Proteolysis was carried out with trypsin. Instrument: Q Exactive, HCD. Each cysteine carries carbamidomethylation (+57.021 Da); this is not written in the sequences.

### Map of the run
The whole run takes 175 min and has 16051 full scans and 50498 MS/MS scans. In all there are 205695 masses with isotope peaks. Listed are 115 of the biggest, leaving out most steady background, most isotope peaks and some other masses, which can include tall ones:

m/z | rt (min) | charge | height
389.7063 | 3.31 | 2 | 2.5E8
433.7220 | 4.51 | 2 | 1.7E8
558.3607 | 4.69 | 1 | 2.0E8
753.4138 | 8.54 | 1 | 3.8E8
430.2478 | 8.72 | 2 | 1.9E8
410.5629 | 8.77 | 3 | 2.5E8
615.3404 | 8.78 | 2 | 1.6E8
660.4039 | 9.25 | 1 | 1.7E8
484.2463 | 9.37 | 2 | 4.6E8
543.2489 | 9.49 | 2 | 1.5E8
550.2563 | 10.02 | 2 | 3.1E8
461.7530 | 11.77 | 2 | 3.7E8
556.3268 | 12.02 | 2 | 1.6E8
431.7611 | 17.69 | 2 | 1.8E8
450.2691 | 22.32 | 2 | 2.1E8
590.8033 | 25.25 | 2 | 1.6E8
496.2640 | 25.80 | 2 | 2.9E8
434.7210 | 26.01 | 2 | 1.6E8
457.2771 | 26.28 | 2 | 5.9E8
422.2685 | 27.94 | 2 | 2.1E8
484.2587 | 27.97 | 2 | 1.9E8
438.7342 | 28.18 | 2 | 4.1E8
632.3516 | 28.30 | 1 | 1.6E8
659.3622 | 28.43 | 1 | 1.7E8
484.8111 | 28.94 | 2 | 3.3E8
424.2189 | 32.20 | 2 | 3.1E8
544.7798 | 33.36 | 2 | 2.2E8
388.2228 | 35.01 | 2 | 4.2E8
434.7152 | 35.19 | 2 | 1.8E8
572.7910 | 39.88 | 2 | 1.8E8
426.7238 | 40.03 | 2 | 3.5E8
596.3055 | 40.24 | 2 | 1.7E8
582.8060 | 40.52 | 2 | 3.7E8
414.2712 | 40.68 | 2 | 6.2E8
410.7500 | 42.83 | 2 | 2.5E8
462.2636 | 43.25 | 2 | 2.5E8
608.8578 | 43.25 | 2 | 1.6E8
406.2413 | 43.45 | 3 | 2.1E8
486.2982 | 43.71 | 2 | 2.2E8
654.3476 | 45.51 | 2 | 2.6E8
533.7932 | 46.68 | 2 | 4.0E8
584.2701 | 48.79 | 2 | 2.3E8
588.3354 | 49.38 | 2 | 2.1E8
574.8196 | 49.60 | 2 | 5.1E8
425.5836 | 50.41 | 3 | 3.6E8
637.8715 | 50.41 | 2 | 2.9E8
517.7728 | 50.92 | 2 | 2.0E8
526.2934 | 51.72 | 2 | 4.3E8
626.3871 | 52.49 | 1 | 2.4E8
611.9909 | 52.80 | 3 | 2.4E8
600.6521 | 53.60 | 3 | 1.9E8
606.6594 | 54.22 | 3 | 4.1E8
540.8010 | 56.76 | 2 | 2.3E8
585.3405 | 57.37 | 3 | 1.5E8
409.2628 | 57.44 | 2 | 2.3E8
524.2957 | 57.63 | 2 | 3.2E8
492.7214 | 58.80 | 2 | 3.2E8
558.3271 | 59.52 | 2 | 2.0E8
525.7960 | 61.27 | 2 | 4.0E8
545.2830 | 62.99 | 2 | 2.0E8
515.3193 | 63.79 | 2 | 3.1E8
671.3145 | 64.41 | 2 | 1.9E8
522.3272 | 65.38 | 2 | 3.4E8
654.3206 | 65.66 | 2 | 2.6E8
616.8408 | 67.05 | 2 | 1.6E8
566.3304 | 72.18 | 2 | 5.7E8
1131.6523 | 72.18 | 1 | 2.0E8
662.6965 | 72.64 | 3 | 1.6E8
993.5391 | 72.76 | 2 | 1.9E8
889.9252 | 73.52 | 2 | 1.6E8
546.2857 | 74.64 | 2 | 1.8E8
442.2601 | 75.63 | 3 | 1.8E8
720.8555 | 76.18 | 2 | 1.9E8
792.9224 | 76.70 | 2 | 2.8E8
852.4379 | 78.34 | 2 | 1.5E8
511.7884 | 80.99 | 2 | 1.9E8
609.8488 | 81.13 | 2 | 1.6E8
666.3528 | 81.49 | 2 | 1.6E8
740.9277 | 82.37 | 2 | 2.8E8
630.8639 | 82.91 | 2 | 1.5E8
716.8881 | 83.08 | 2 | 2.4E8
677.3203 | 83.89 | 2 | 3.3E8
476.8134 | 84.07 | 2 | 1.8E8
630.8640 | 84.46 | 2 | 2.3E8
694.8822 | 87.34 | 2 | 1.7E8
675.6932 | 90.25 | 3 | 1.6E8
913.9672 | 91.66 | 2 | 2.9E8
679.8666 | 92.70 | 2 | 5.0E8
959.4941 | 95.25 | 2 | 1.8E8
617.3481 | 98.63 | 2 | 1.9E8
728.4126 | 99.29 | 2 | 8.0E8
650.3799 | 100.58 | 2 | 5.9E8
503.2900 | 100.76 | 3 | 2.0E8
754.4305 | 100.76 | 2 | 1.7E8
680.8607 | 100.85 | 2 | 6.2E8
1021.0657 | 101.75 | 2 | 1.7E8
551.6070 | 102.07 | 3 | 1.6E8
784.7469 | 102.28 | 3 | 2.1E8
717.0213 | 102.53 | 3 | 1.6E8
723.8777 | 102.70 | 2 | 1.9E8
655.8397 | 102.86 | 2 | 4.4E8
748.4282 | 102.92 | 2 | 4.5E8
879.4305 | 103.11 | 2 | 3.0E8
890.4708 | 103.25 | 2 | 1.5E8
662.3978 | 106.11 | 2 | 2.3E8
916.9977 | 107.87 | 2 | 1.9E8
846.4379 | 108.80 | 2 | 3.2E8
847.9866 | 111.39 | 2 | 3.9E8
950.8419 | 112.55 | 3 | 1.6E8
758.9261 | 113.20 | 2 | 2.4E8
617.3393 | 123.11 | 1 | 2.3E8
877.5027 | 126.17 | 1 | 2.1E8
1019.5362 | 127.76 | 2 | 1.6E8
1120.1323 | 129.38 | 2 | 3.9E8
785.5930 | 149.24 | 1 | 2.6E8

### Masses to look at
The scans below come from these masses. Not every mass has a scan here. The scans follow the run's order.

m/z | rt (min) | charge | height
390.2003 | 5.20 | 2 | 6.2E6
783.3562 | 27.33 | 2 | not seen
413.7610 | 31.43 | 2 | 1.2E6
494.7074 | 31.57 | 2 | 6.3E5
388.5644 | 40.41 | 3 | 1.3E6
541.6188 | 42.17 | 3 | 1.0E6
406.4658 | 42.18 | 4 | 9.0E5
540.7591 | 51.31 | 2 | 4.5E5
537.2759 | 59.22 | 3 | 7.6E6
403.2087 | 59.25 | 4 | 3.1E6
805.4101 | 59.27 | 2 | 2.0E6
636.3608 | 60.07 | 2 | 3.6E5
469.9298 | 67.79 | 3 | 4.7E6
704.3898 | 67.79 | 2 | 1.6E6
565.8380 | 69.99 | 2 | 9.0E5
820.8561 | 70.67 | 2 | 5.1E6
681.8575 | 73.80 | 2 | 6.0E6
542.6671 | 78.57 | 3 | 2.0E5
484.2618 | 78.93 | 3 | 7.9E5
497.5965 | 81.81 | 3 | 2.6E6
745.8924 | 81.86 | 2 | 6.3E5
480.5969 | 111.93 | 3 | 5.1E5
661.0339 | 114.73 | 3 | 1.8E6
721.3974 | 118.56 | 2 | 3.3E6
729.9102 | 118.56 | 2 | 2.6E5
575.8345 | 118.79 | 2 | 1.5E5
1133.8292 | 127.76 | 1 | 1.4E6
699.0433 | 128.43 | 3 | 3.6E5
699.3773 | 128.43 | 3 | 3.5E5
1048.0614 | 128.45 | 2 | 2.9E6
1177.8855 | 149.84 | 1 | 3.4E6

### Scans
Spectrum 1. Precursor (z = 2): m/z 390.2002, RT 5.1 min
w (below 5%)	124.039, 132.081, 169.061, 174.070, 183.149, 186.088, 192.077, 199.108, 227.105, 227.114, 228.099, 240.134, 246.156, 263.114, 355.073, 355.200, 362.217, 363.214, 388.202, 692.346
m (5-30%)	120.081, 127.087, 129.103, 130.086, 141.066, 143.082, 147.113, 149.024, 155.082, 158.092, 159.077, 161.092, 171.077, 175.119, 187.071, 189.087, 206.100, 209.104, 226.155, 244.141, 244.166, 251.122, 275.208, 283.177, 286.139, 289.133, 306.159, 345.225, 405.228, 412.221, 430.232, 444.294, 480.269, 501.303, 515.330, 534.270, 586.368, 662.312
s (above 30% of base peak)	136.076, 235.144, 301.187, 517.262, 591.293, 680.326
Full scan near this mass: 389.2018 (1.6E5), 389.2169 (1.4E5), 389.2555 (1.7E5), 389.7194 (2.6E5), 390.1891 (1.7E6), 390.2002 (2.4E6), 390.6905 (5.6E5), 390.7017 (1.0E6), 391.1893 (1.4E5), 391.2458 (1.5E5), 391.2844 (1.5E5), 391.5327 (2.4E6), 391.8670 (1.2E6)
Suggested sequence: VYSEGPK, probability 98%
Peak annotations: 127.087 is internal GP-CO, 129.103 is y1-H2O+, 130.086 is y1-NH3+, 136.076 is Y immonium, 147.113 is y1+, 155.082 is internal GP, 159.077 is internal EG-CO, 169.061 is internal EG-H2O, 187.071 is internal EG, 226.155 is y2-H2O+, 235.144 is a2+, 244.166 is y2+, 283.177 is y3-H2O+, 301.187 is y3+, 412.221 is y4-H2O+, 430.232 is y4+, 517.262 is y5+, 662.312 is y6-H2O+, 680.326 is y6+

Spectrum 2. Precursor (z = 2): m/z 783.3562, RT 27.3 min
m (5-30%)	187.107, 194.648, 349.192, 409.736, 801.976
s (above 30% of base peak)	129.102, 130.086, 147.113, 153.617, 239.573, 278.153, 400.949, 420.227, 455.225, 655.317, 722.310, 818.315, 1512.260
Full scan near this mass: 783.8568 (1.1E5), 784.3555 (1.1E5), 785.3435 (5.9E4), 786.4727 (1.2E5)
Suggested sequence: VCGRDDDQSIAAMK, probability 90%
Peak annotations: 129.102 is y1-H2O+, 130.086 is y1-NH3+, 147.113 is y1+, 278.153 is y2+, 349.192 is y3+, 420.227 is y4+, 818.315 is b7+

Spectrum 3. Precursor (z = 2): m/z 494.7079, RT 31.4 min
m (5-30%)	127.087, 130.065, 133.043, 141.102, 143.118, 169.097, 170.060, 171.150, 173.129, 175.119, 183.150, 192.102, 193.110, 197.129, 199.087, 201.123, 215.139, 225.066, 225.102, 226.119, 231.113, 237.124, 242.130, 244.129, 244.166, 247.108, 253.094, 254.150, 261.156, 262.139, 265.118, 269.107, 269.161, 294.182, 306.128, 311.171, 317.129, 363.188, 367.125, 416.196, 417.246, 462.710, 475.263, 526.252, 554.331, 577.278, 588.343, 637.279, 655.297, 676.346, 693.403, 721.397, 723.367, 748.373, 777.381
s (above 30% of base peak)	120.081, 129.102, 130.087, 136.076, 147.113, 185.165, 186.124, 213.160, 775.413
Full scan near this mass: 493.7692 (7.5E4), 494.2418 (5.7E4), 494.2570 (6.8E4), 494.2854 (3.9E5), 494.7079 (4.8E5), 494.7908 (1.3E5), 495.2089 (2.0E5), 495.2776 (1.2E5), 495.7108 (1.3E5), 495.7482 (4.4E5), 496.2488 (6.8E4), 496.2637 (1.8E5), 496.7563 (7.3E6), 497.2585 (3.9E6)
Suggested sequence: M(+15.99)WEYTDK, probability 98%
Peak annotations: 129.102 is y1-H2O+, 130.087 is y1-NH3+, 136.076 is Y immonium, 147.113 is y1+, 244.129 is y2-H2O+, 262.139 is y2+, 306.128 is a2+, 363.188 is y3+, 462.710 is prec-CH4SO++, 526.252 is y4+, 637.279 is y5-H2O+, 655.297 is y5+
Likely co-fragmented peptide: VIVVCGVNK (2+), giving 213.160 is b2+, 261.156 is y2+, 417.246 is y4+, 577.278 is y5+, 676.346 is y6+, 775.413 is y7+

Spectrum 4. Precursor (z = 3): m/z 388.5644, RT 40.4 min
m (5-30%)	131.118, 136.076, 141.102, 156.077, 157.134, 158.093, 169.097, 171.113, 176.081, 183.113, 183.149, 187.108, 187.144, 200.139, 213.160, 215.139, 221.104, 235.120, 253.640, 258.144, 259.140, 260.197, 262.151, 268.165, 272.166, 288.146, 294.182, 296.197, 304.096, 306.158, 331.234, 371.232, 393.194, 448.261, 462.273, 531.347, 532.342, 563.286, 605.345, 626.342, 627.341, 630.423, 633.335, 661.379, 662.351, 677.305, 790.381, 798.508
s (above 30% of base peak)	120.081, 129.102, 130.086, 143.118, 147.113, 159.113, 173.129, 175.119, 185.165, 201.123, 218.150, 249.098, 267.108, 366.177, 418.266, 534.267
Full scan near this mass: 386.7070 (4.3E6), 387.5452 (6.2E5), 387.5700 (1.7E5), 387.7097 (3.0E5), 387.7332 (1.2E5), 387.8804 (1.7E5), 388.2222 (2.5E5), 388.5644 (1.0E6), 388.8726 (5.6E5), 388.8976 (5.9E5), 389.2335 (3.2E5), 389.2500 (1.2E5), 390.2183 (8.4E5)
Suggested sequence: VEHPAVLSLAK, probability 99%
Peak annotations: 129.102 is y1-H2O+, 130.086 is y1-NH3+, 147.113 is y1+, 200.139 is y2-H2O+, 201.123 is a2+, 218.150 is y2+, 268.165 is internal PAV, 306.158 is internal HPA, 331.234 is y3+, 366.177 is b3+, 371.232 is internal AVLS, 418.266 is y4+, 531.347 is y5+, 534.267 is b5+, 630.423 is y6+, 633.335 is b6+, 798.508 is y8+

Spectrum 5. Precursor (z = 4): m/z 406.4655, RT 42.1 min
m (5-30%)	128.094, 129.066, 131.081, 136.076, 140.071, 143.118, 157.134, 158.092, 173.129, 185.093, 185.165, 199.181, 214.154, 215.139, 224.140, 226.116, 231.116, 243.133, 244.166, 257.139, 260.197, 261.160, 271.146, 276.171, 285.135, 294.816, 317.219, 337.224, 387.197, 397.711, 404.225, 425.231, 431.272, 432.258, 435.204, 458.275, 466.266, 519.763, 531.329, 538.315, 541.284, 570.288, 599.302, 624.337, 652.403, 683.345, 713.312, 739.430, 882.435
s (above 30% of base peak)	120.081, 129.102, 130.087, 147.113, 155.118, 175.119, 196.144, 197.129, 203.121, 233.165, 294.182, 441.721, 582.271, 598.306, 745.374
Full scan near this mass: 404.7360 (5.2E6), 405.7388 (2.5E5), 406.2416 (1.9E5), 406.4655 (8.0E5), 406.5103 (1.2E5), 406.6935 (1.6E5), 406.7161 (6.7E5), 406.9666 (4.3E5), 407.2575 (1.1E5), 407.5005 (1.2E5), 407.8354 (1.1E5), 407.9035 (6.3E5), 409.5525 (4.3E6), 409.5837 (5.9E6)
Suggested sequence: QLLETGVHFGHQTR, probability 99%
Peak annotations: 120.081 is F immonium, 158.092 is y1-NH3+, 175.119 is y1+, 214.154 is a2+, 224.140 is b2-H2O+, 271.146 is y4++, 294.816 is y7+++, 337.224 is b3-H2O+, 387.197 is y3-NH3+, 404.225 is y3+, 441.721 is y7++, 466.266 is b4-H2O+, 519.763 is y9++, 541.284 is y4+, 570.288 is y10++, 598.306 is y5+, 624.337 is b6-H2O+, 745.374 is y6+, 882.435 is y7+

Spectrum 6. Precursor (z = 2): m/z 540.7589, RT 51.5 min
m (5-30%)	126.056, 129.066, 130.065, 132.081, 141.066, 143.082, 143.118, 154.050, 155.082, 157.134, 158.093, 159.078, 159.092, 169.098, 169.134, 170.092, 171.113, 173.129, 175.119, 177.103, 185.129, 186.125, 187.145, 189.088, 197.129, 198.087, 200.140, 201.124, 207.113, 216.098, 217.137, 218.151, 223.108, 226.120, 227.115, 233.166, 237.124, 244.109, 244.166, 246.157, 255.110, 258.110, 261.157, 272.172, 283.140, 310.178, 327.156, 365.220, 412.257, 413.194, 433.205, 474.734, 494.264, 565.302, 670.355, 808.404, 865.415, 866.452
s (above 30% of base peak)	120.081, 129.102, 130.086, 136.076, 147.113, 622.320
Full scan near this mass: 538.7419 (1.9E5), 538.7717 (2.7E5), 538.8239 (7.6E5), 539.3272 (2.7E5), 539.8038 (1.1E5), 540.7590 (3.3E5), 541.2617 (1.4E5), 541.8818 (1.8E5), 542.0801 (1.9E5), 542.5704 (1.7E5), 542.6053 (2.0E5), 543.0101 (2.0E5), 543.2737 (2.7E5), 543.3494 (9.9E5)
Suggested sequence: GGTGWGAEFAK, probability 99%
Peak annotations: 120.081 is F immonium, 129.066 is internal GA, 129.102 is y1-H2O+, 130.086 is y1-NH3+, 141.066 is internal GT-H2O, 147.113 is y1+, 159.078 is internal GT, 159.092 is W immonium, 198.087 is b3-H2O+, 200.140 is y2-H2O+, 201.124 is y2-NH3+, 216.098 is b3+, 218.151 is y2+, 244.109 is internal GW, 255.110 is b4-H2O+, 258.110 is internal GAE, 365.220 is y3+, 433.205 is y8++, 474.734 is y9-H2O++, 494.264 is y4+, 565.302 is y5+, 622.320 is y6+, 808.404 is y7+, 865.415 is y8+

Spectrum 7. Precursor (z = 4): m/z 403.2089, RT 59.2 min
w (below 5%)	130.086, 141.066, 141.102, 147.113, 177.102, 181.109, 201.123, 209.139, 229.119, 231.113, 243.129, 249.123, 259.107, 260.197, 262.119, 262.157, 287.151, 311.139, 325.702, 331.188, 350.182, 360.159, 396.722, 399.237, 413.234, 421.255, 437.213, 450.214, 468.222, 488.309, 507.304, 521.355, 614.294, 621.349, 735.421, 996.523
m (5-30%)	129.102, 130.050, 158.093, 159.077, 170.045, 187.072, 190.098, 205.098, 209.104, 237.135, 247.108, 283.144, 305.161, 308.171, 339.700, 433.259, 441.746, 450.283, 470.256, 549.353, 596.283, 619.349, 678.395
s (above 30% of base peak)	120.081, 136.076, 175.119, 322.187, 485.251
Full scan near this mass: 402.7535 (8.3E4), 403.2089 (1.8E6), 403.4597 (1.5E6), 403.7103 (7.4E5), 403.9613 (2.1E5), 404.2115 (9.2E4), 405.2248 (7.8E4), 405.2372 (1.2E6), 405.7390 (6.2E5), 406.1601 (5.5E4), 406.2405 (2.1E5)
Suggested sequence: KLAHVEFGGGEYFR, probability 99%
Peak annotations: 120.081 is F immonium, 136.076 is Y immonium, 158.093 is y1-NH3+, 159.077 is internal GE-CO, 175.119 is y1+, 177.102 is internal FG-CO, 181.109 is internal AH-CO, 187.072 is internal GE, 201.123 is internal VE-CO, 205.098 is internal FG, 209.104 is internal AH, 209.139 is internal HV-CO, 229.119 is internal VE, 237.135 is internal HV, 243.129 is y3++, 262.119 is internal FGG, 283.144 is internal YF-CO, 305.161 is y2-NH3+, 308.171 is internal AHV, 311.139 is internal YF, 322.187 is y2+, 331.188 is b6-NH3++, 339.700 is b6++, 413.234 is b7++, 421.255 is internal LAHV, 433.259 is b4-NH3+, 437.213 is internal AHVE, 441.746 is b8++, 450.283 is b4+, 468.222 is y3-NH3+, 470.256 is b9++, 485.251 is y3+, 521.355 is a5+, 549.353 is b5+, 596.283 is y4-H2O+, 614.294 is y4+, 678.395 is b6+, 996.523 is b10+

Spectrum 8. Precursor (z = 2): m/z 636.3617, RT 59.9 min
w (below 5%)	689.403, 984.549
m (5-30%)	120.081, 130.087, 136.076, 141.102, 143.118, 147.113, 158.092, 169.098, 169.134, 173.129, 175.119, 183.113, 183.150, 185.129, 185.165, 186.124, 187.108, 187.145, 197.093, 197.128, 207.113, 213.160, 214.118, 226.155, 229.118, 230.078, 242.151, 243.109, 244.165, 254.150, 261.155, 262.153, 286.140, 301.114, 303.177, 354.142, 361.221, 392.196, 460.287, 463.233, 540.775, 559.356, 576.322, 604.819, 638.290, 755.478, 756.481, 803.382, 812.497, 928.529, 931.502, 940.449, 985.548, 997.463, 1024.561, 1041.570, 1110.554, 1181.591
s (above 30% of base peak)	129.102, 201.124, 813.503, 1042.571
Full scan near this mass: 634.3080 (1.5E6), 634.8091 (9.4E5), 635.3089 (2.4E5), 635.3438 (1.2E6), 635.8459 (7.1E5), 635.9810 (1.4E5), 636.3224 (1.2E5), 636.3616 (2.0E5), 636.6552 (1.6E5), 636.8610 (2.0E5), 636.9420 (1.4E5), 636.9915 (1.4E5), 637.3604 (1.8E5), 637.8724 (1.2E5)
Suggested sequence: VLQNQLIAMGGK, probability 90%
Peak annotations: 129.102 is y1-H2O+, 130.087 is y1-NH3+, 147.113 is y1+, 185.165 is a2+, 186.124 is y2-H2O+, 187.108 is y2-NH3+, 213.160 is b2+, 261.155 is y3+, 392.196 is y4+, 463.233 is y5+, 576.322 is y6+, 689.403 is y7+, 931.502 is y9+

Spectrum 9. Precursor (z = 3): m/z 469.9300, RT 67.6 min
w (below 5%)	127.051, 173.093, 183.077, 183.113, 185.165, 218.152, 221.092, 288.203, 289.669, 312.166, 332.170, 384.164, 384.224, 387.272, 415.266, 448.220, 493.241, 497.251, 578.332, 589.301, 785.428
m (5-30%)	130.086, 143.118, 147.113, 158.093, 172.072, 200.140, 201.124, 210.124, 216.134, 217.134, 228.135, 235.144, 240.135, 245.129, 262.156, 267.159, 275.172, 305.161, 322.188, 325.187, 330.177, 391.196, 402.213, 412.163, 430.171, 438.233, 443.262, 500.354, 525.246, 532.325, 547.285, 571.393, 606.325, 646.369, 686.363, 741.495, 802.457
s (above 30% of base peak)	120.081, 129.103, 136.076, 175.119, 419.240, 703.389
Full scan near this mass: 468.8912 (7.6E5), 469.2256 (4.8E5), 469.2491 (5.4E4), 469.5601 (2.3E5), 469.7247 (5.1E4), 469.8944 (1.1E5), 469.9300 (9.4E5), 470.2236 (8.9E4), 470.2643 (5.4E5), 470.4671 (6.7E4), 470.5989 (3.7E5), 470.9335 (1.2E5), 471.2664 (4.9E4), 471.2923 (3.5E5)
Suggested sequence: SKNIYVGNLPFR, probability 99%
Peak annotations: 120.081 is F immonium, 136.076 is Y immonium, 158.093 is y1-NH3+, 172.072 is internal GN, 175.119 is y1+, 200.140 is internal NI-CO, 210.124 is y3++, 216.134 is b2+, 217.134 is internal PF-CO, 228.135 is internal NI, 245.129 is internal PF, 305.161 is y2-NH3+, 312.166 is b3-H2O+, 322.188 is y2+, 325.187 is internal NLP, 330.177 is b3+, 384.224 is internal VGNL, 391.196 is internal NIY, 402.213 is y3-NH3+, 415.266 is a4+, 419.240 is y3+, 443.262 is b4+, 532.325 is y4+, 578.332 is a5+, 589.301 is b5-NH3+, 606.325 is b5+, 646.369 is y5+, 686.363 is y6-NH3+, 703.389 is y6+, 785.428 is y7-NH3+, 802.457 is y7+

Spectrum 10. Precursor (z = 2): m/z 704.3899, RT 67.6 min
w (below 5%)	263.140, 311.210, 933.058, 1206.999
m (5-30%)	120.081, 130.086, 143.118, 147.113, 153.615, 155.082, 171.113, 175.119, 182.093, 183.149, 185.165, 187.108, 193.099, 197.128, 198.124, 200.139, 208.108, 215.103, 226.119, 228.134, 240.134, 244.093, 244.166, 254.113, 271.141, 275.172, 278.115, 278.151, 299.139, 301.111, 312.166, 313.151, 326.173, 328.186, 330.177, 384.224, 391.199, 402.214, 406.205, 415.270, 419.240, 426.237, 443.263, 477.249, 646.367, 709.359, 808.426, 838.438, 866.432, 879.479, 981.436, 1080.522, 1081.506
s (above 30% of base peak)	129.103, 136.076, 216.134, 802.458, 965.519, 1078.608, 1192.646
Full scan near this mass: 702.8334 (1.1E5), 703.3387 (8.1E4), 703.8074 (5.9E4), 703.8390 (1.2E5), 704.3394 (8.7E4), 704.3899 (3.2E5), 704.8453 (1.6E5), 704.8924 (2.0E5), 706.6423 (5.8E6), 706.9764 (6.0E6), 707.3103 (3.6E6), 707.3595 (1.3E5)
The same neutral mass as scan 9, in a different charge state and at about the same time. The peaks in common include scan 9's b2+, b3+, b4+, y1+, y3+, y5+ and y7+.
Suggested sequence: SKNIYVGNLPFR, probability 99%
Peak annotations: 120.081 is F immonium, 136.076 is Y immonium, 175.119 is y1+, 198.124 is b2-H2O+, 200.139 is internal NI-CO, 216.134 is b2+, 228.134 is internal NI, 263.140 is internal YV, 271.141 is internal VGN, 312.166 is b3-H2O+, 313.151 is b3-NH3+, 330.177 is b3+, 384.224 is internal VGNL, 391.199 is internal NIY, 402.214 is y3-NH3+, 419.240 is y3+, 426.237 is b4-NH3+, 443.263 is b4+, 646.367 is y5+, 802.458 is y7+, 965.519 is y8+, 1078.608 is y9+, 1192.646 is y10+

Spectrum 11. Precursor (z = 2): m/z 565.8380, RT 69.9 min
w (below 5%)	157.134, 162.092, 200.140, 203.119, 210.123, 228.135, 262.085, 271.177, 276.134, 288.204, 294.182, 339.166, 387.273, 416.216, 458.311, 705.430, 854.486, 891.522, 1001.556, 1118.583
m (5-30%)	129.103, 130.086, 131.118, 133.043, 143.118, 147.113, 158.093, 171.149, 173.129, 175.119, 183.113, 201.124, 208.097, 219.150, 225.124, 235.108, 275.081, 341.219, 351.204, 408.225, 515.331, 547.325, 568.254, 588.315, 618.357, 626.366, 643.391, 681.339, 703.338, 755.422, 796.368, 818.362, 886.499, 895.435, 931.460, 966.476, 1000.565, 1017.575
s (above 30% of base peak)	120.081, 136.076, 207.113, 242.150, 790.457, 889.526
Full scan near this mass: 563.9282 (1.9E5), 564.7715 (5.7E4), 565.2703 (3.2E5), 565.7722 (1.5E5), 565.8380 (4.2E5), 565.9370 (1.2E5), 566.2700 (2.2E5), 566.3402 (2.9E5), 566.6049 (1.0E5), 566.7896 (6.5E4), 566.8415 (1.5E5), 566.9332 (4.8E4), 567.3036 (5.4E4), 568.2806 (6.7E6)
Suggested sequence: IQVFQGAVLR, probability 99%
Peak annotations: 120.081 is F immonium, 158.093 is y1-NH3+, 175.119 is y1+, 225.124 is b2-NH3+, 228.135 is internal GAV, 242.150 is b2+, 271.177 is y2-NH3+, 288.204 is y2+, 341.219 is b3+, 387.273 is y3+, 458.311 is y4+, 515.331 is y5+, 626.366 is y6-NH3+, 643.391 is y6+, 790.457 is y7+, 889.526 is y8+, 1000.565 is y9-NH3+, 1017.575 is y9+

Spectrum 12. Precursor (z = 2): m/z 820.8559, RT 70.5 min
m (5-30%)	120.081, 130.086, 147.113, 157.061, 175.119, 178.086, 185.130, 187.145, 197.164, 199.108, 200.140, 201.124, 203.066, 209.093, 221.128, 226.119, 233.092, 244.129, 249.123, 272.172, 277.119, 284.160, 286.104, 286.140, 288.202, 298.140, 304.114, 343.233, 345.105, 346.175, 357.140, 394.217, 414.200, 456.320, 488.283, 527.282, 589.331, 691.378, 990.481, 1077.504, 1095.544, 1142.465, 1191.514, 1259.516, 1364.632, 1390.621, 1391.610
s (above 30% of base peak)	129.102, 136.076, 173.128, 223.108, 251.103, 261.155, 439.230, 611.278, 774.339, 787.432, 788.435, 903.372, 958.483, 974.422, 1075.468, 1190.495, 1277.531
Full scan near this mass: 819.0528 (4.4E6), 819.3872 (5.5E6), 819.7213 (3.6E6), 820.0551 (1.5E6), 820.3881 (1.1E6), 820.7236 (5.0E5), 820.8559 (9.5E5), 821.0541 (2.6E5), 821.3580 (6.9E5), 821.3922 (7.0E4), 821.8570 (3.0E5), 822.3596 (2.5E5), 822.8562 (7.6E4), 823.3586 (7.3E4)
Suggested sequence: YSISDTAEYGDYTR, probability 99%
Peak annotations: 136.076 is Y immonium, 173.128 is internal SI-CO, 175.119 is y1+, 201.124 is internal SI, 203.066 is internal SD, 223.108 is a2+, 233.092 is b2-H2O+, 251.103 is b2+, 286.104 is internal SDT-H2O, 304.114 is internal SDT, 346.175 is b3-H2O+, 439.230 is y3+, 611.278 is y5+, 774.339 is y6+, 974.422 is y8+, 1075.468 is y9+, 1190.495 is y10+, 1259.516 is y11-H2O+, 1277.531 is y11+, 1390.621 is y12+

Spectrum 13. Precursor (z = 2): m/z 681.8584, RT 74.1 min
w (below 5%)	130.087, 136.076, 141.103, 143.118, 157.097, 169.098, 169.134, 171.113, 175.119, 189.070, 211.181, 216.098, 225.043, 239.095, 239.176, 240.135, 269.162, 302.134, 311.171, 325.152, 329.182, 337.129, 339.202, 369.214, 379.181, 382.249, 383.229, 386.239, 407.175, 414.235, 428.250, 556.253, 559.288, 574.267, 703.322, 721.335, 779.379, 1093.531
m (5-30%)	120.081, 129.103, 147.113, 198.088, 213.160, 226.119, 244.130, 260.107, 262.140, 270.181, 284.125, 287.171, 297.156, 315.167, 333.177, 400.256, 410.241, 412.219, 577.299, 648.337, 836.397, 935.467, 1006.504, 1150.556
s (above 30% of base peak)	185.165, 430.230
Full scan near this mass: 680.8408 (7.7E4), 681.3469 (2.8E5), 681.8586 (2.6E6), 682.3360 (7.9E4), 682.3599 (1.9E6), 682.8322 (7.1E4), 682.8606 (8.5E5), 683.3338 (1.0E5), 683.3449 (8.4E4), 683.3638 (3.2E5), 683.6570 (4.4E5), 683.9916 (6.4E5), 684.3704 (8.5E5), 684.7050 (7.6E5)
Suggested sequence: LVGSAVGMAFPADK, probability 99%
Peak annotations: 120.081 is F immonium, 129.103 is y1-H2O+, 130.087 is y1-NH3+, 141.103 is internal PA-CO, 143.118 is internal AV-CO, 147.113 is y1+, 157.097 is internal VG, 169.098 is internal PA, 171.113 is internal AV, 185.165 is a2+, 189.070 is internal GM, 198.088 is internal GSA-H2O, 213.160 is b2+, 216.098 is internal GSA, 244.130 is y2-H2O+, 260.107 is internal GMA, 262.140 is y2+, 270.181 is b3+, 284.125 is internal PAD, 315.167 is y3-H2O+, 333.177 is y3+, 339.202 is b4-H2O+, 400.256 is a5+, 407.175 is internal GMAF, 410.241 is b5-H2O+, 412.219 is y4-H2O+, 428.250 is b5+, 430.230 is y4+, 559.288 is y5-H2O+, 577.299 is y5+, 648.337 is y6+, 779.379 is y7+, 836.397 is y8+, 935.467 is y9+, 1006.504 is y10+, 1093.531 is y11+, 1150.556 is y12+

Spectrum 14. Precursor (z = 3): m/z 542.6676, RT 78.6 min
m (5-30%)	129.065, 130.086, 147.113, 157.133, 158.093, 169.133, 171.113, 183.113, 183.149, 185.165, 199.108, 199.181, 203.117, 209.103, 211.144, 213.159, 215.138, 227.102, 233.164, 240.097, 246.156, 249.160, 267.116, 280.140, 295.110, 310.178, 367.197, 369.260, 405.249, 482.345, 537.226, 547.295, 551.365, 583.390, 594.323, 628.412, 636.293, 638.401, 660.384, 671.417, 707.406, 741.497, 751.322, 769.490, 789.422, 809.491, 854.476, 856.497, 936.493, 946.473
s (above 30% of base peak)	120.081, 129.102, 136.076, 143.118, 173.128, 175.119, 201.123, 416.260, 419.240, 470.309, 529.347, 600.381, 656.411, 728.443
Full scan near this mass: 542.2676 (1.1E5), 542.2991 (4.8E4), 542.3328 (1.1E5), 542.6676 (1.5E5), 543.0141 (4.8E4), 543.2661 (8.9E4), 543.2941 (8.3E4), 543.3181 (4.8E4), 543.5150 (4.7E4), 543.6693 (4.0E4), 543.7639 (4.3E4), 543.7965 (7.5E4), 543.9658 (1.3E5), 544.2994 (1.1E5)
Suggested sequence: RVLLSSLQGAAIVAAR picked at isotope +1, probability 99%
Peak annotations: 120.081 is b2-NH3++, 158.093 is y1-NH3+, 175.119 is y1+, 233.164 is b4-NH3++, 246.156 is y2+, 369.260 is b3+, 416.260 is y4+, 482.345 is b4+, 529.347 is y5+, 551.365 is b5-H2O+, 600.381 is y6+, 628.412 is a6+, 638.401 is b6-H2O+, 656.411 is b6+, 671.417 is y7+, 728.443 is y8+, 741.497 is a7+, 769.490 is b7+, 856.497 is y9+

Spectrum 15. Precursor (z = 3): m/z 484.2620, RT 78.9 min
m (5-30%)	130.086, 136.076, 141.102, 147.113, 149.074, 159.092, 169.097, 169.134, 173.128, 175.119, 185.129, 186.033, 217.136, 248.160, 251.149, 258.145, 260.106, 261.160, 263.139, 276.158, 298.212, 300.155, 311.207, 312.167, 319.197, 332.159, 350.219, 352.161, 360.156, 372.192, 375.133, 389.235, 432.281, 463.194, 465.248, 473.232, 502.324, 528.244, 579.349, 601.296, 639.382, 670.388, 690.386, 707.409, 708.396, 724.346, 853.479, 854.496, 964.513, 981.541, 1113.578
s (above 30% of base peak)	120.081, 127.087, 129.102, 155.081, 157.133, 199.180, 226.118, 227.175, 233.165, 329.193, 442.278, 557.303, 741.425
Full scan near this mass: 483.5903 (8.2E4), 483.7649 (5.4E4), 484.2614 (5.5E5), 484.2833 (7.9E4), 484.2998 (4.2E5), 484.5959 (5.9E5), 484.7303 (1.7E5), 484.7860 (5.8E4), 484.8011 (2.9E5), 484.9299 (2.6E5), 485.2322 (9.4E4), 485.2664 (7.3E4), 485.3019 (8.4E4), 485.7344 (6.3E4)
Suggested sequence: GPALMQDVHLLEK, probability 99%
Peak annotations: 127.087 is a2+, 129.102 is y1-H2O+, 130.086 is y1-NH3+, 147.113 is y1+, 155.081 is b2+, 226.118 is b3+, 258.145 is y2-H2O+, 276.158 is y2+, 350.219 is internal VHL, 352.161 is internal DVH, 375.133 is internal MQD, 389.235 is y3+, 465.248 is internal DVHL, 502.324 is y4+, 639.382 is y5+, 853.479 is y7+, 964.513 is y8-NH3+, 981.541 is y8+

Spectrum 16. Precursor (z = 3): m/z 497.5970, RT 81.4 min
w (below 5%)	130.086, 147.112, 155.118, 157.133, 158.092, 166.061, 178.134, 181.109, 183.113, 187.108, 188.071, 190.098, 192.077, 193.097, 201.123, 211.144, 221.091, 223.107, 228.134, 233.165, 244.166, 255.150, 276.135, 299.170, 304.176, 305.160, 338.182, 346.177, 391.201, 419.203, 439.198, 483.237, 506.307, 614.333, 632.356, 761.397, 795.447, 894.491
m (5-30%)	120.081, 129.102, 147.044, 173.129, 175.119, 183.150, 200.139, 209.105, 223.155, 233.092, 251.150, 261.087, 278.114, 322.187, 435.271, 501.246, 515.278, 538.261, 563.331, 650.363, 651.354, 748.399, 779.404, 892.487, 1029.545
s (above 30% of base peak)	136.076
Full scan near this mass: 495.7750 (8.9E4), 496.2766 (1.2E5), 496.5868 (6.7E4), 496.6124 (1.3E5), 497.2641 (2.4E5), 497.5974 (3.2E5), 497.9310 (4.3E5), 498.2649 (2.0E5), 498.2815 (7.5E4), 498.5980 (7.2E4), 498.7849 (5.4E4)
Suggested sequence: YNLAHIESGAIFR, probability 99%
Peak annotations: 120.081 is F immonium, 136.076 is Y immonium, 158.092 is y1-NH3+, 175.119 is y1+, 181.109 is internal AH-CO, 200.139 is internal NL-CO, 209.105 is internal AH, 223.155 is internal HI-CO, 228.134 is internal NL, 251.150 is internal HI, 261.087 is b2-NH3+, 278.114 is b2+, 299.170 is internal NLA, 304.176 is y2-H2O+, 305.160 is y2-NH3+, 322.187 is y2+, 391.201 is b3+, 435.271 is y3+, 506.307 is y4+, 515.278 is y9++, 563.331 is y5+, 632.356 is y6-H2O+, 650.363 is y6+, 761.397 is y7-H2O+, 779.404 is y7+, 892.487 is y8+, 1029.545 is y9+

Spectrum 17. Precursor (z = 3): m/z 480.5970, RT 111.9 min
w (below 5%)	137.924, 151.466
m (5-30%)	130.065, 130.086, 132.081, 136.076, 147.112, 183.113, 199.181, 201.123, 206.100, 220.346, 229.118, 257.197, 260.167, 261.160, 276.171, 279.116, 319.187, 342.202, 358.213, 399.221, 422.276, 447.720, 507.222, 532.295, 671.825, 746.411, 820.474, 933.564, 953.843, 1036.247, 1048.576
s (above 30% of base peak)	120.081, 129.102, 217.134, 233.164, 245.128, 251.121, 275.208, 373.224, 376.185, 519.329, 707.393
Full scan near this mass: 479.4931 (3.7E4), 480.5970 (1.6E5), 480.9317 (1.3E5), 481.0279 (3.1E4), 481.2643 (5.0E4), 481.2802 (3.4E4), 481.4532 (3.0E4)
Suggested sequence: MFLDLLGMPFKK, probability 99%
Peak annotations: 120.081 is F immonium, 129.102 is y1-H2O+, 130.086 is y1-NH3+, 147.112 is y1+, 201.123 is internal LD-CO, 217.134 is internal PF-CO, 229.118 is internal LD, 233.164 is internal FL-CO, 245.128 is internal PF, 251.121 is a2+, 257.197 is y2-H2O+, 260.167 is y4++, 261.160 is internal FL, 275.208 is y2+, 276.171 is internal FK, 279.116 is b2+, 342.202 is internal LDL, 373.224 is internal PFK, 376.185 is internal FLD, 399.221 is internal DLLG, 422.276 is y3+, 507.222 is b4+, 519.329 is y4+, 707.393 is y6+, 820.474 is y7+, 933.564 is y8+, 1048.576 is y9+

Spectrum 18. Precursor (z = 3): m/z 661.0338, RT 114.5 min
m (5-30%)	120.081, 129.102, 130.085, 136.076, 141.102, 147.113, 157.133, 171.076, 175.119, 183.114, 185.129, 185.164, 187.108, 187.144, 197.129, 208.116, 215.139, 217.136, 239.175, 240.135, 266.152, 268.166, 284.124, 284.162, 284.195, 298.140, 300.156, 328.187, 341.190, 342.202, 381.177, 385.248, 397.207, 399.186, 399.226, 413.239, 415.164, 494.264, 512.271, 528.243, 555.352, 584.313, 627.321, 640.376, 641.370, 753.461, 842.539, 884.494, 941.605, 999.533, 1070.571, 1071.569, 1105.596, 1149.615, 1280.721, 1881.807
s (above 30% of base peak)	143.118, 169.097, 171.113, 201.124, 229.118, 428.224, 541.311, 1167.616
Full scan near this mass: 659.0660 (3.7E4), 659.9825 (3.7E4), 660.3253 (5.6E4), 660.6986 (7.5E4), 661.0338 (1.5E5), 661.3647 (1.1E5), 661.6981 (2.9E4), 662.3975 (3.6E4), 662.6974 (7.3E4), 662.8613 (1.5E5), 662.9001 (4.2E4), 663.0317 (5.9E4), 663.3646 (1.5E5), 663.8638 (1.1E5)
Suggested sequence: VGIDLAELPVDMLALSGHK picked at isotope +3, probability 90%
Peak annotations: 129.102 is a2+, 130.085 is y1-NH3+, 147.113 is y1+, 300.156 is internal DLA, 341.190 is y3+, 342.202 is internal IDL, 399.226 is internal GIDL, 413.239 is internal IDLA, 428.224 is y4+, 541.311 is y5+, 584.313 is y11++, 627.321 is internal PVDMLA, 1070.571 is y10+, 1071.569 is y10+ iso1, 1149.615 is y11-H2O+, 1167.616 is y11+, 1280.721 is y12+

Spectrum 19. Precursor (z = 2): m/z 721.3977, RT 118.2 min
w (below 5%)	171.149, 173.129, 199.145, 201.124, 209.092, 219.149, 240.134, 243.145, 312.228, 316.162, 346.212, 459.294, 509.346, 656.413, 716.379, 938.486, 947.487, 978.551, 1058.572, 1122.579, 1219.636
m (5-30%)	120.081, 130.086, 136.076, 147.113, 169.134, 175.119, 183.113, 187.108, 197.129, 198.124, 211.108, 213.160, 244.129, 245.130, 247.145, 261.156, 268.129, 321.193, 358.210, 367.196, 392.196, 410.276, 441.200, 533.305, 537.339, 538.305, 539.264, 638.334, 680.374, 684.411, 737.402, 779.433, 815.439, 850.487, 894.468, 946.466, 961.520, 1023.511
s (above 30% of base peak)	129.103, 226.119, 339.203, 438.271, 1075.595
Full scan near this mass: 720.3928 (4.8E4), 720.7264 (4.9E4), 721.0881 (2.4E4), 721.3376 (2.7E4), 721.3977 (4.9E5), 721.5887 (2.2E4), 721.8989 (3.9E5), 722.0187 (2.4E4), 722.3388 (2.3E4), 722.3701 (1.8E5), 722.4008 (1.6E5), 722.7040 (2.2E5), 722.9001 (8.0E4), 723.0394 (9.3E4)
Suggested sequence: (-17.03)-QVGVPQLVVFMNK, probability 99%
Peak annotations: 120.081 is F immonium, 129.103 is y1-H2O+, 130.086 is y1-NH3+, 147.113 is y1+, 183.113 is a2+, 211.108 is b2+, 240.134 is a3+, 243.145 is y2-H2O+, 244.129 is y2-NH3+, 261.156 is y2+, 268.129 is b3+, 312.228 is internal LVV, 339.203 is a4+, 346.212 is internal VVF, 367.196 is b4+, 392.196 is y3+, 438.271 is internal VPQL, 459.294 is internal LVVF, 537.339 is internal PQLVV, 538.305 is y9++, 539.264 is y4+, 638.334 is y5+, 684.411 is internal PQLVVF, 737.402 is y6+, 850.487 is y7+, 961.520 is y8-NH3+, 978.551 is y8+, 1058.572 is y9-NH3+, 1075.595 is y9+

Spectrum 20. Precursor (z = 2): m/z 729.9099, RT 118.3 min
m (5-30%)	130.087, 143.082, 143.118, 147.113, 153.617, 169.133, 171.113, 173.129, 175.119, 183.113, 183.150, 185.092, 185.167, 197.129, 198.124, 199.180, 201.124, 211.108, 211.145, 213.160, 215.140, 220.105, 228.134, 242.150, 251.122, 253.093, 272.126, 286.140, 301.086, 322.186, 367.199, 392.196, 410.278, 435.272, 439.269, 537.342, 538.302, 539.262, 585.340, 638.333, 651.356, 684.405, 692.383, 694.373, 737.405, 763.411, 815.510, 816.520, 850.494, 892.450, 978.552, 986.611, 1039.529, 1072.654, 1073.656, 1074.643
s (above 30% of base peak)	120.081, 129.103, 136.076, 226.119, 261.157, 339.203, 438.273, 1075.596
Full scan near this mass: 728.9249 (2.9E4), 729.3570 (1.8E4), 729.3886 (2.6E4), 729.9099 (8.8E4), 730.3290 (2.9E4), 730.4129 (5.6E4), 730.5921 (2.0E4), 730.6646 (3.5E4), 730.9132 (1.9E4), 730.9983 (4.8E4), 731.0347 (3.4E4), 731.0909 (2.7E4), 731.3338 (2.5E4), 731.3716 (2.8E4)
Compared with scan 19, this peptide measures about 17.02 Da heavier. The peaks in common include scan 19's y3+, y4+, y5+, y6+, y7+, y8+, y9+ and y9++. Moved by the same mass: that scan's b2+ to 228.134.
Suggested sequence: QVGVPQLVVFMNK, probability 99%
Peak annotations: 120.081 is F immonium, 129.103 is y1-H2O+, 130.087 is y1-NH3+, 147.113 is y1+, 211.108 is b2-NH3+, 228.134 is b2+, 261.157 is y2+, 339.203 is internal PQL, 367.199 is b4-NH3+, 392.196 is y3+, 438.273 is internal VPQL, 537.342 is internal PQLVV, 538.302 is y9++, 539.262 is y4+, 638.333 is y5+, 684.405 is internal PQLVVF, 737.405 is y6+, 850.494 is y7+, 978.552 is y8+, 1075.596 is y9+

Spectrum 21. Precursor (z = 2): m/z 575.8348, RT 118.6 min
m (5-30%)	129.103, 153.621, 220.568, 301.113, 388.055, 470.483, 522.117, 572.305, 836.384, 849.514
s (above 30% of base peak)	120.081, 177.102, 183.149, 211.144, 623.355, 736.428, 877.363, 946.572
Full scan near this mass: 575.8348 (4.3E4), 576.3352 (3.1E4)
Suggested sequence: GFPLLSIFTR, probability 90%
Peak annotations: 120.081 is F immonium, 177.102 is a2+, 183.149 is internal PL-CO, 211.144 is internal PL, 623.355 is y5+, 736.428 is y6+, 849.514 is y7+, 946.572 is y8+

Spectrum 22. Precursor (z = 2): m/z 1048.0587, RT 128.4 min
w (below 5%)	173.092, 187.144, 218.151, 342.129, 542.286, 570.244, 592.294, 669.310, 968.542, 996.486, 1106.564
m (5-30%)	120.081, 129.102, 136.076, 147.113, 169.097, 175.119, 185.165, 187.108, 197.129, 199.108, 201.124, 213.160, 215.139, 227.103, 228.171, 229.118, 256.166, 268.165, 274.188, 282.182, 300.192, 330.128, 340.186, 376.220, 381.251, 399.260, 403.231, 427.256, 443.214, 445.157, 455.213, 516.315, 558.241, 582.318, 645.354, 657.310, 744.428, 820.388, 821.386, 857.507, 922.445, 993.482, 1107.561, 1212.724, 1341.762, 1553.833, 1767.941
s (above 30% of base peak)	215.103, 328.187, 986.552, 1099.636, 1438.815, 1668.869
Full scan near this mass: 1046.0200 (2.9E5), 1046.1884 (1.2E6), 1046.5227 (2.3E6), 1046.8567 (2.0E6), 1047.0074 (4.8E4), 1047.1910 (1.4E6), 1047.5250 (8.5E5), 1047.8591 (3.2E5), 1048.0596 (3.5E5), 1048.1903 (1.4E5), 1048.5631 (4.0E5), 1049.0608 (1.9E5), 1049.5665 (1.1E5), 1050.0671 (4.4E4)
Suggested sequence: VDLVDDPELLELVELEVR, probability 99%
Peak annotations: 175.119 is y1+, 185.165 is internal LV-CO, 187.108 is a2+, 199.108 is internal PE-CO, 201.124 is internal DL-CO, 213.160 is internal LV, 215.103 is b2+, 227.103 is internal PE, 229.118 is internal DL, 274.188 is y2+, 300.192 is a3+, 328.187 is b3+, 330.128 is internal VDD, 340.186 is internal PEL, 342.129 is internal DPE, 399.260 is a4+, 403.231 is y3+, 427.256 is b4+, 443.214 is internal DLVD, 455.213 is internal DPEL, 516.315 is y4+, 542.286 is b5+, 582.318 is internal PELLE, 645.354 is y5+, 657.310 is b6+, 744.428 is y6+, 857.507 is y7+, 968.542 is y8-H2O+, 986.552 is y8+, 996.486 is b9+, 1099.636 is y9+, 1212.724 is y10+, 1341.762 is y11+, 1438.815 is y12+, 1553.833 is y13+, 1668.869 is y14+, 1767.941 is y15+

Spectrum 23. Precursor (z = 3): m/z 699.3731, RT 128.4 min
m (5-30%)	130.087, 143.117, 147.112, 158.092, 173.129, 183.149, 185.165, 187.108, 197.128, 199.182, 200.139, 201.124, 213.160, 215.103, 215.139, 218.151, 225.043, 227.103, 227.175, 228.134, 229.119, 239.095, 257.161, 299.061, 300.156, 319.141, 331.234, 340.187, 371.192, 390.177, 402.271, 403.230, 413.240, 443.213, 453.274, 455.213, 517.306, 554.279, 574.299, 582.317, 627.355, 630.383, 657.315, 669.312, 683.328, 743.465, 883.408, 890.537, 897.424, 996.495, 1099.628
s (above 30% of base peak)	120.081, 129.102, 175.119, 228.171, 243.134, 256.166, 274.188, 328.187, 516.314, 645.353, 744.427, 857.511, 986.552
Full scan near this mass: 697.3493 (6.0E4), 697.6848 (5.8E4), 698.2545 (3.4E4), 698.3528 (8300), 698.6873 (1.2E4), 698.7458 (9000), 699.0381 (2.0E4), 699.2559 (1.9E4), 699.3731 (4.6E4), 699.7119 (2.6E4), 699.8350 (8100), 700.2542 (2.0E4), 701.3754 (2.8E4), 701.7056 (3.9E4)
Suggested sequence: VDLVDDPELLELVELEVR picked at isotope +1, probability 90%
Peak annotations: 158.092 is y1-NH3+, 175.119 is y1+, 185.165 is internal LV-CO, 187.108 is a2+, 199.182 is internal LL-CO, 201.124 is internal DL-CO, 213.160 is internal LV, 215.103 is b2+, 215.139 is internal EL-CO, 227.103 is internal PE, 227.175 is internal LL, 229.119 is internal DL, 243.134 is internal EL, 257.161 is y2-NH3+, 274.188 is y2+, 328.187 is b3+, 340.187 is internal PEL, 403.230 is y3+, 443.213 is internal DLVD, 453.274 is internal PELL, 455.213 is internal DPEL, 516.314 is y4+, 582.317 is internal PELLE, 627.355 is y5-H2O+, 645.353 is y5+, 657.315 is b6+, 744.427 is y6+, 857.511 is y7+, 883.408 is b8+, 986.552 is y8+, 996.495 is b9+, 1099.628 is y9+

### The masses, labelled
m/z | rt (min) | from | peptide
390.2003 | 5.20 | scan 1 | VYSEGPK
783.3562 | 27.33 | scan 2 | VCGRDDDQSIAAMK
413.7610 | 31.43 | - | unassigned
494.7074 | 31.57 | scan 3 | M(+15.99)WEYTDK
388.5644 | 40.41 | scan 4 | VEHPAVLSLAK
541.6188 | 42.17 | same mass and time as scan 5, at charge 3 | QLLETGVHFGHQTR
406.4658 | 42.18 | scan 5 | QLLETGVHFGHQTR
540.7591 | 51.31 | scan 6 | GGTGWGAEFAK
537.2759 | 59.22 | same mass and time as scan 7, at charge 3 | KLAHVEFGGGEYFR
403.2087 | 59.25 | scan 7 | KLAHVEFGGGEYFR
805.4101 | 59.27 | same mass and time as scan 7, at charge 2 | KLAHVEFGGGEYFR
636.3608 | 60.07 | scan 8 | VLQNQLIAMGGK
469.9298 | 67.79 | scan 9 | SKNIYVGNLPFR
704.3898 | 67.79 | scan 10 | SKNIYVGNLPFR
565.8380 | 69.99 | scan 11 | IQVFQGAVLR
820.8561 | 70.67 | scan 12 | YSISDTAEYGDYTR
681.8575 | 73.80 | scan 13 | LVGSAVGMAFPADK
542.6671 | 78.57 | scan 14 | RVLLSSLQGAAIVAAR picked at isotope +1
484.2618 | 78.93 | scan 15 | GPALMQDVHLLEK
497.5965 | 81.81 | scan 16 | YNLAHIESGAIFR
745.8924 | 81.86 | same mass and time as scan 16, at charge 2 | YNLAHIESGAIFR
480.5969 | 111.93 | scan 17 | MFLDLLGMPFKK
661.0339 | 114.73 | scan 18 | VGIDLAELPVDMLALSGHK picked at isotope +3
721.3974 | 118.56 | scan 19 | (-17.03)-QVGVPQLVVFMNK
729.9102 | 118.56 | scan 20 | QVGVPQLVVFMNK
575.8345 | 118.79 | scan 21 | GFPLLSIFTR
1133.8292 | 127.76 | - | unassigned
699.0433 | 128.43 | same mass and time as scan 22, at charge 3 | VDLVDDPELLELVELEVR
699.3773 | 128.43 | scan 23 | VDLVDDPELLELVELEVR picked at isotope +1
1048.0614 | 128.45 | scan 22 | VDLVDDPELLELVELEVR
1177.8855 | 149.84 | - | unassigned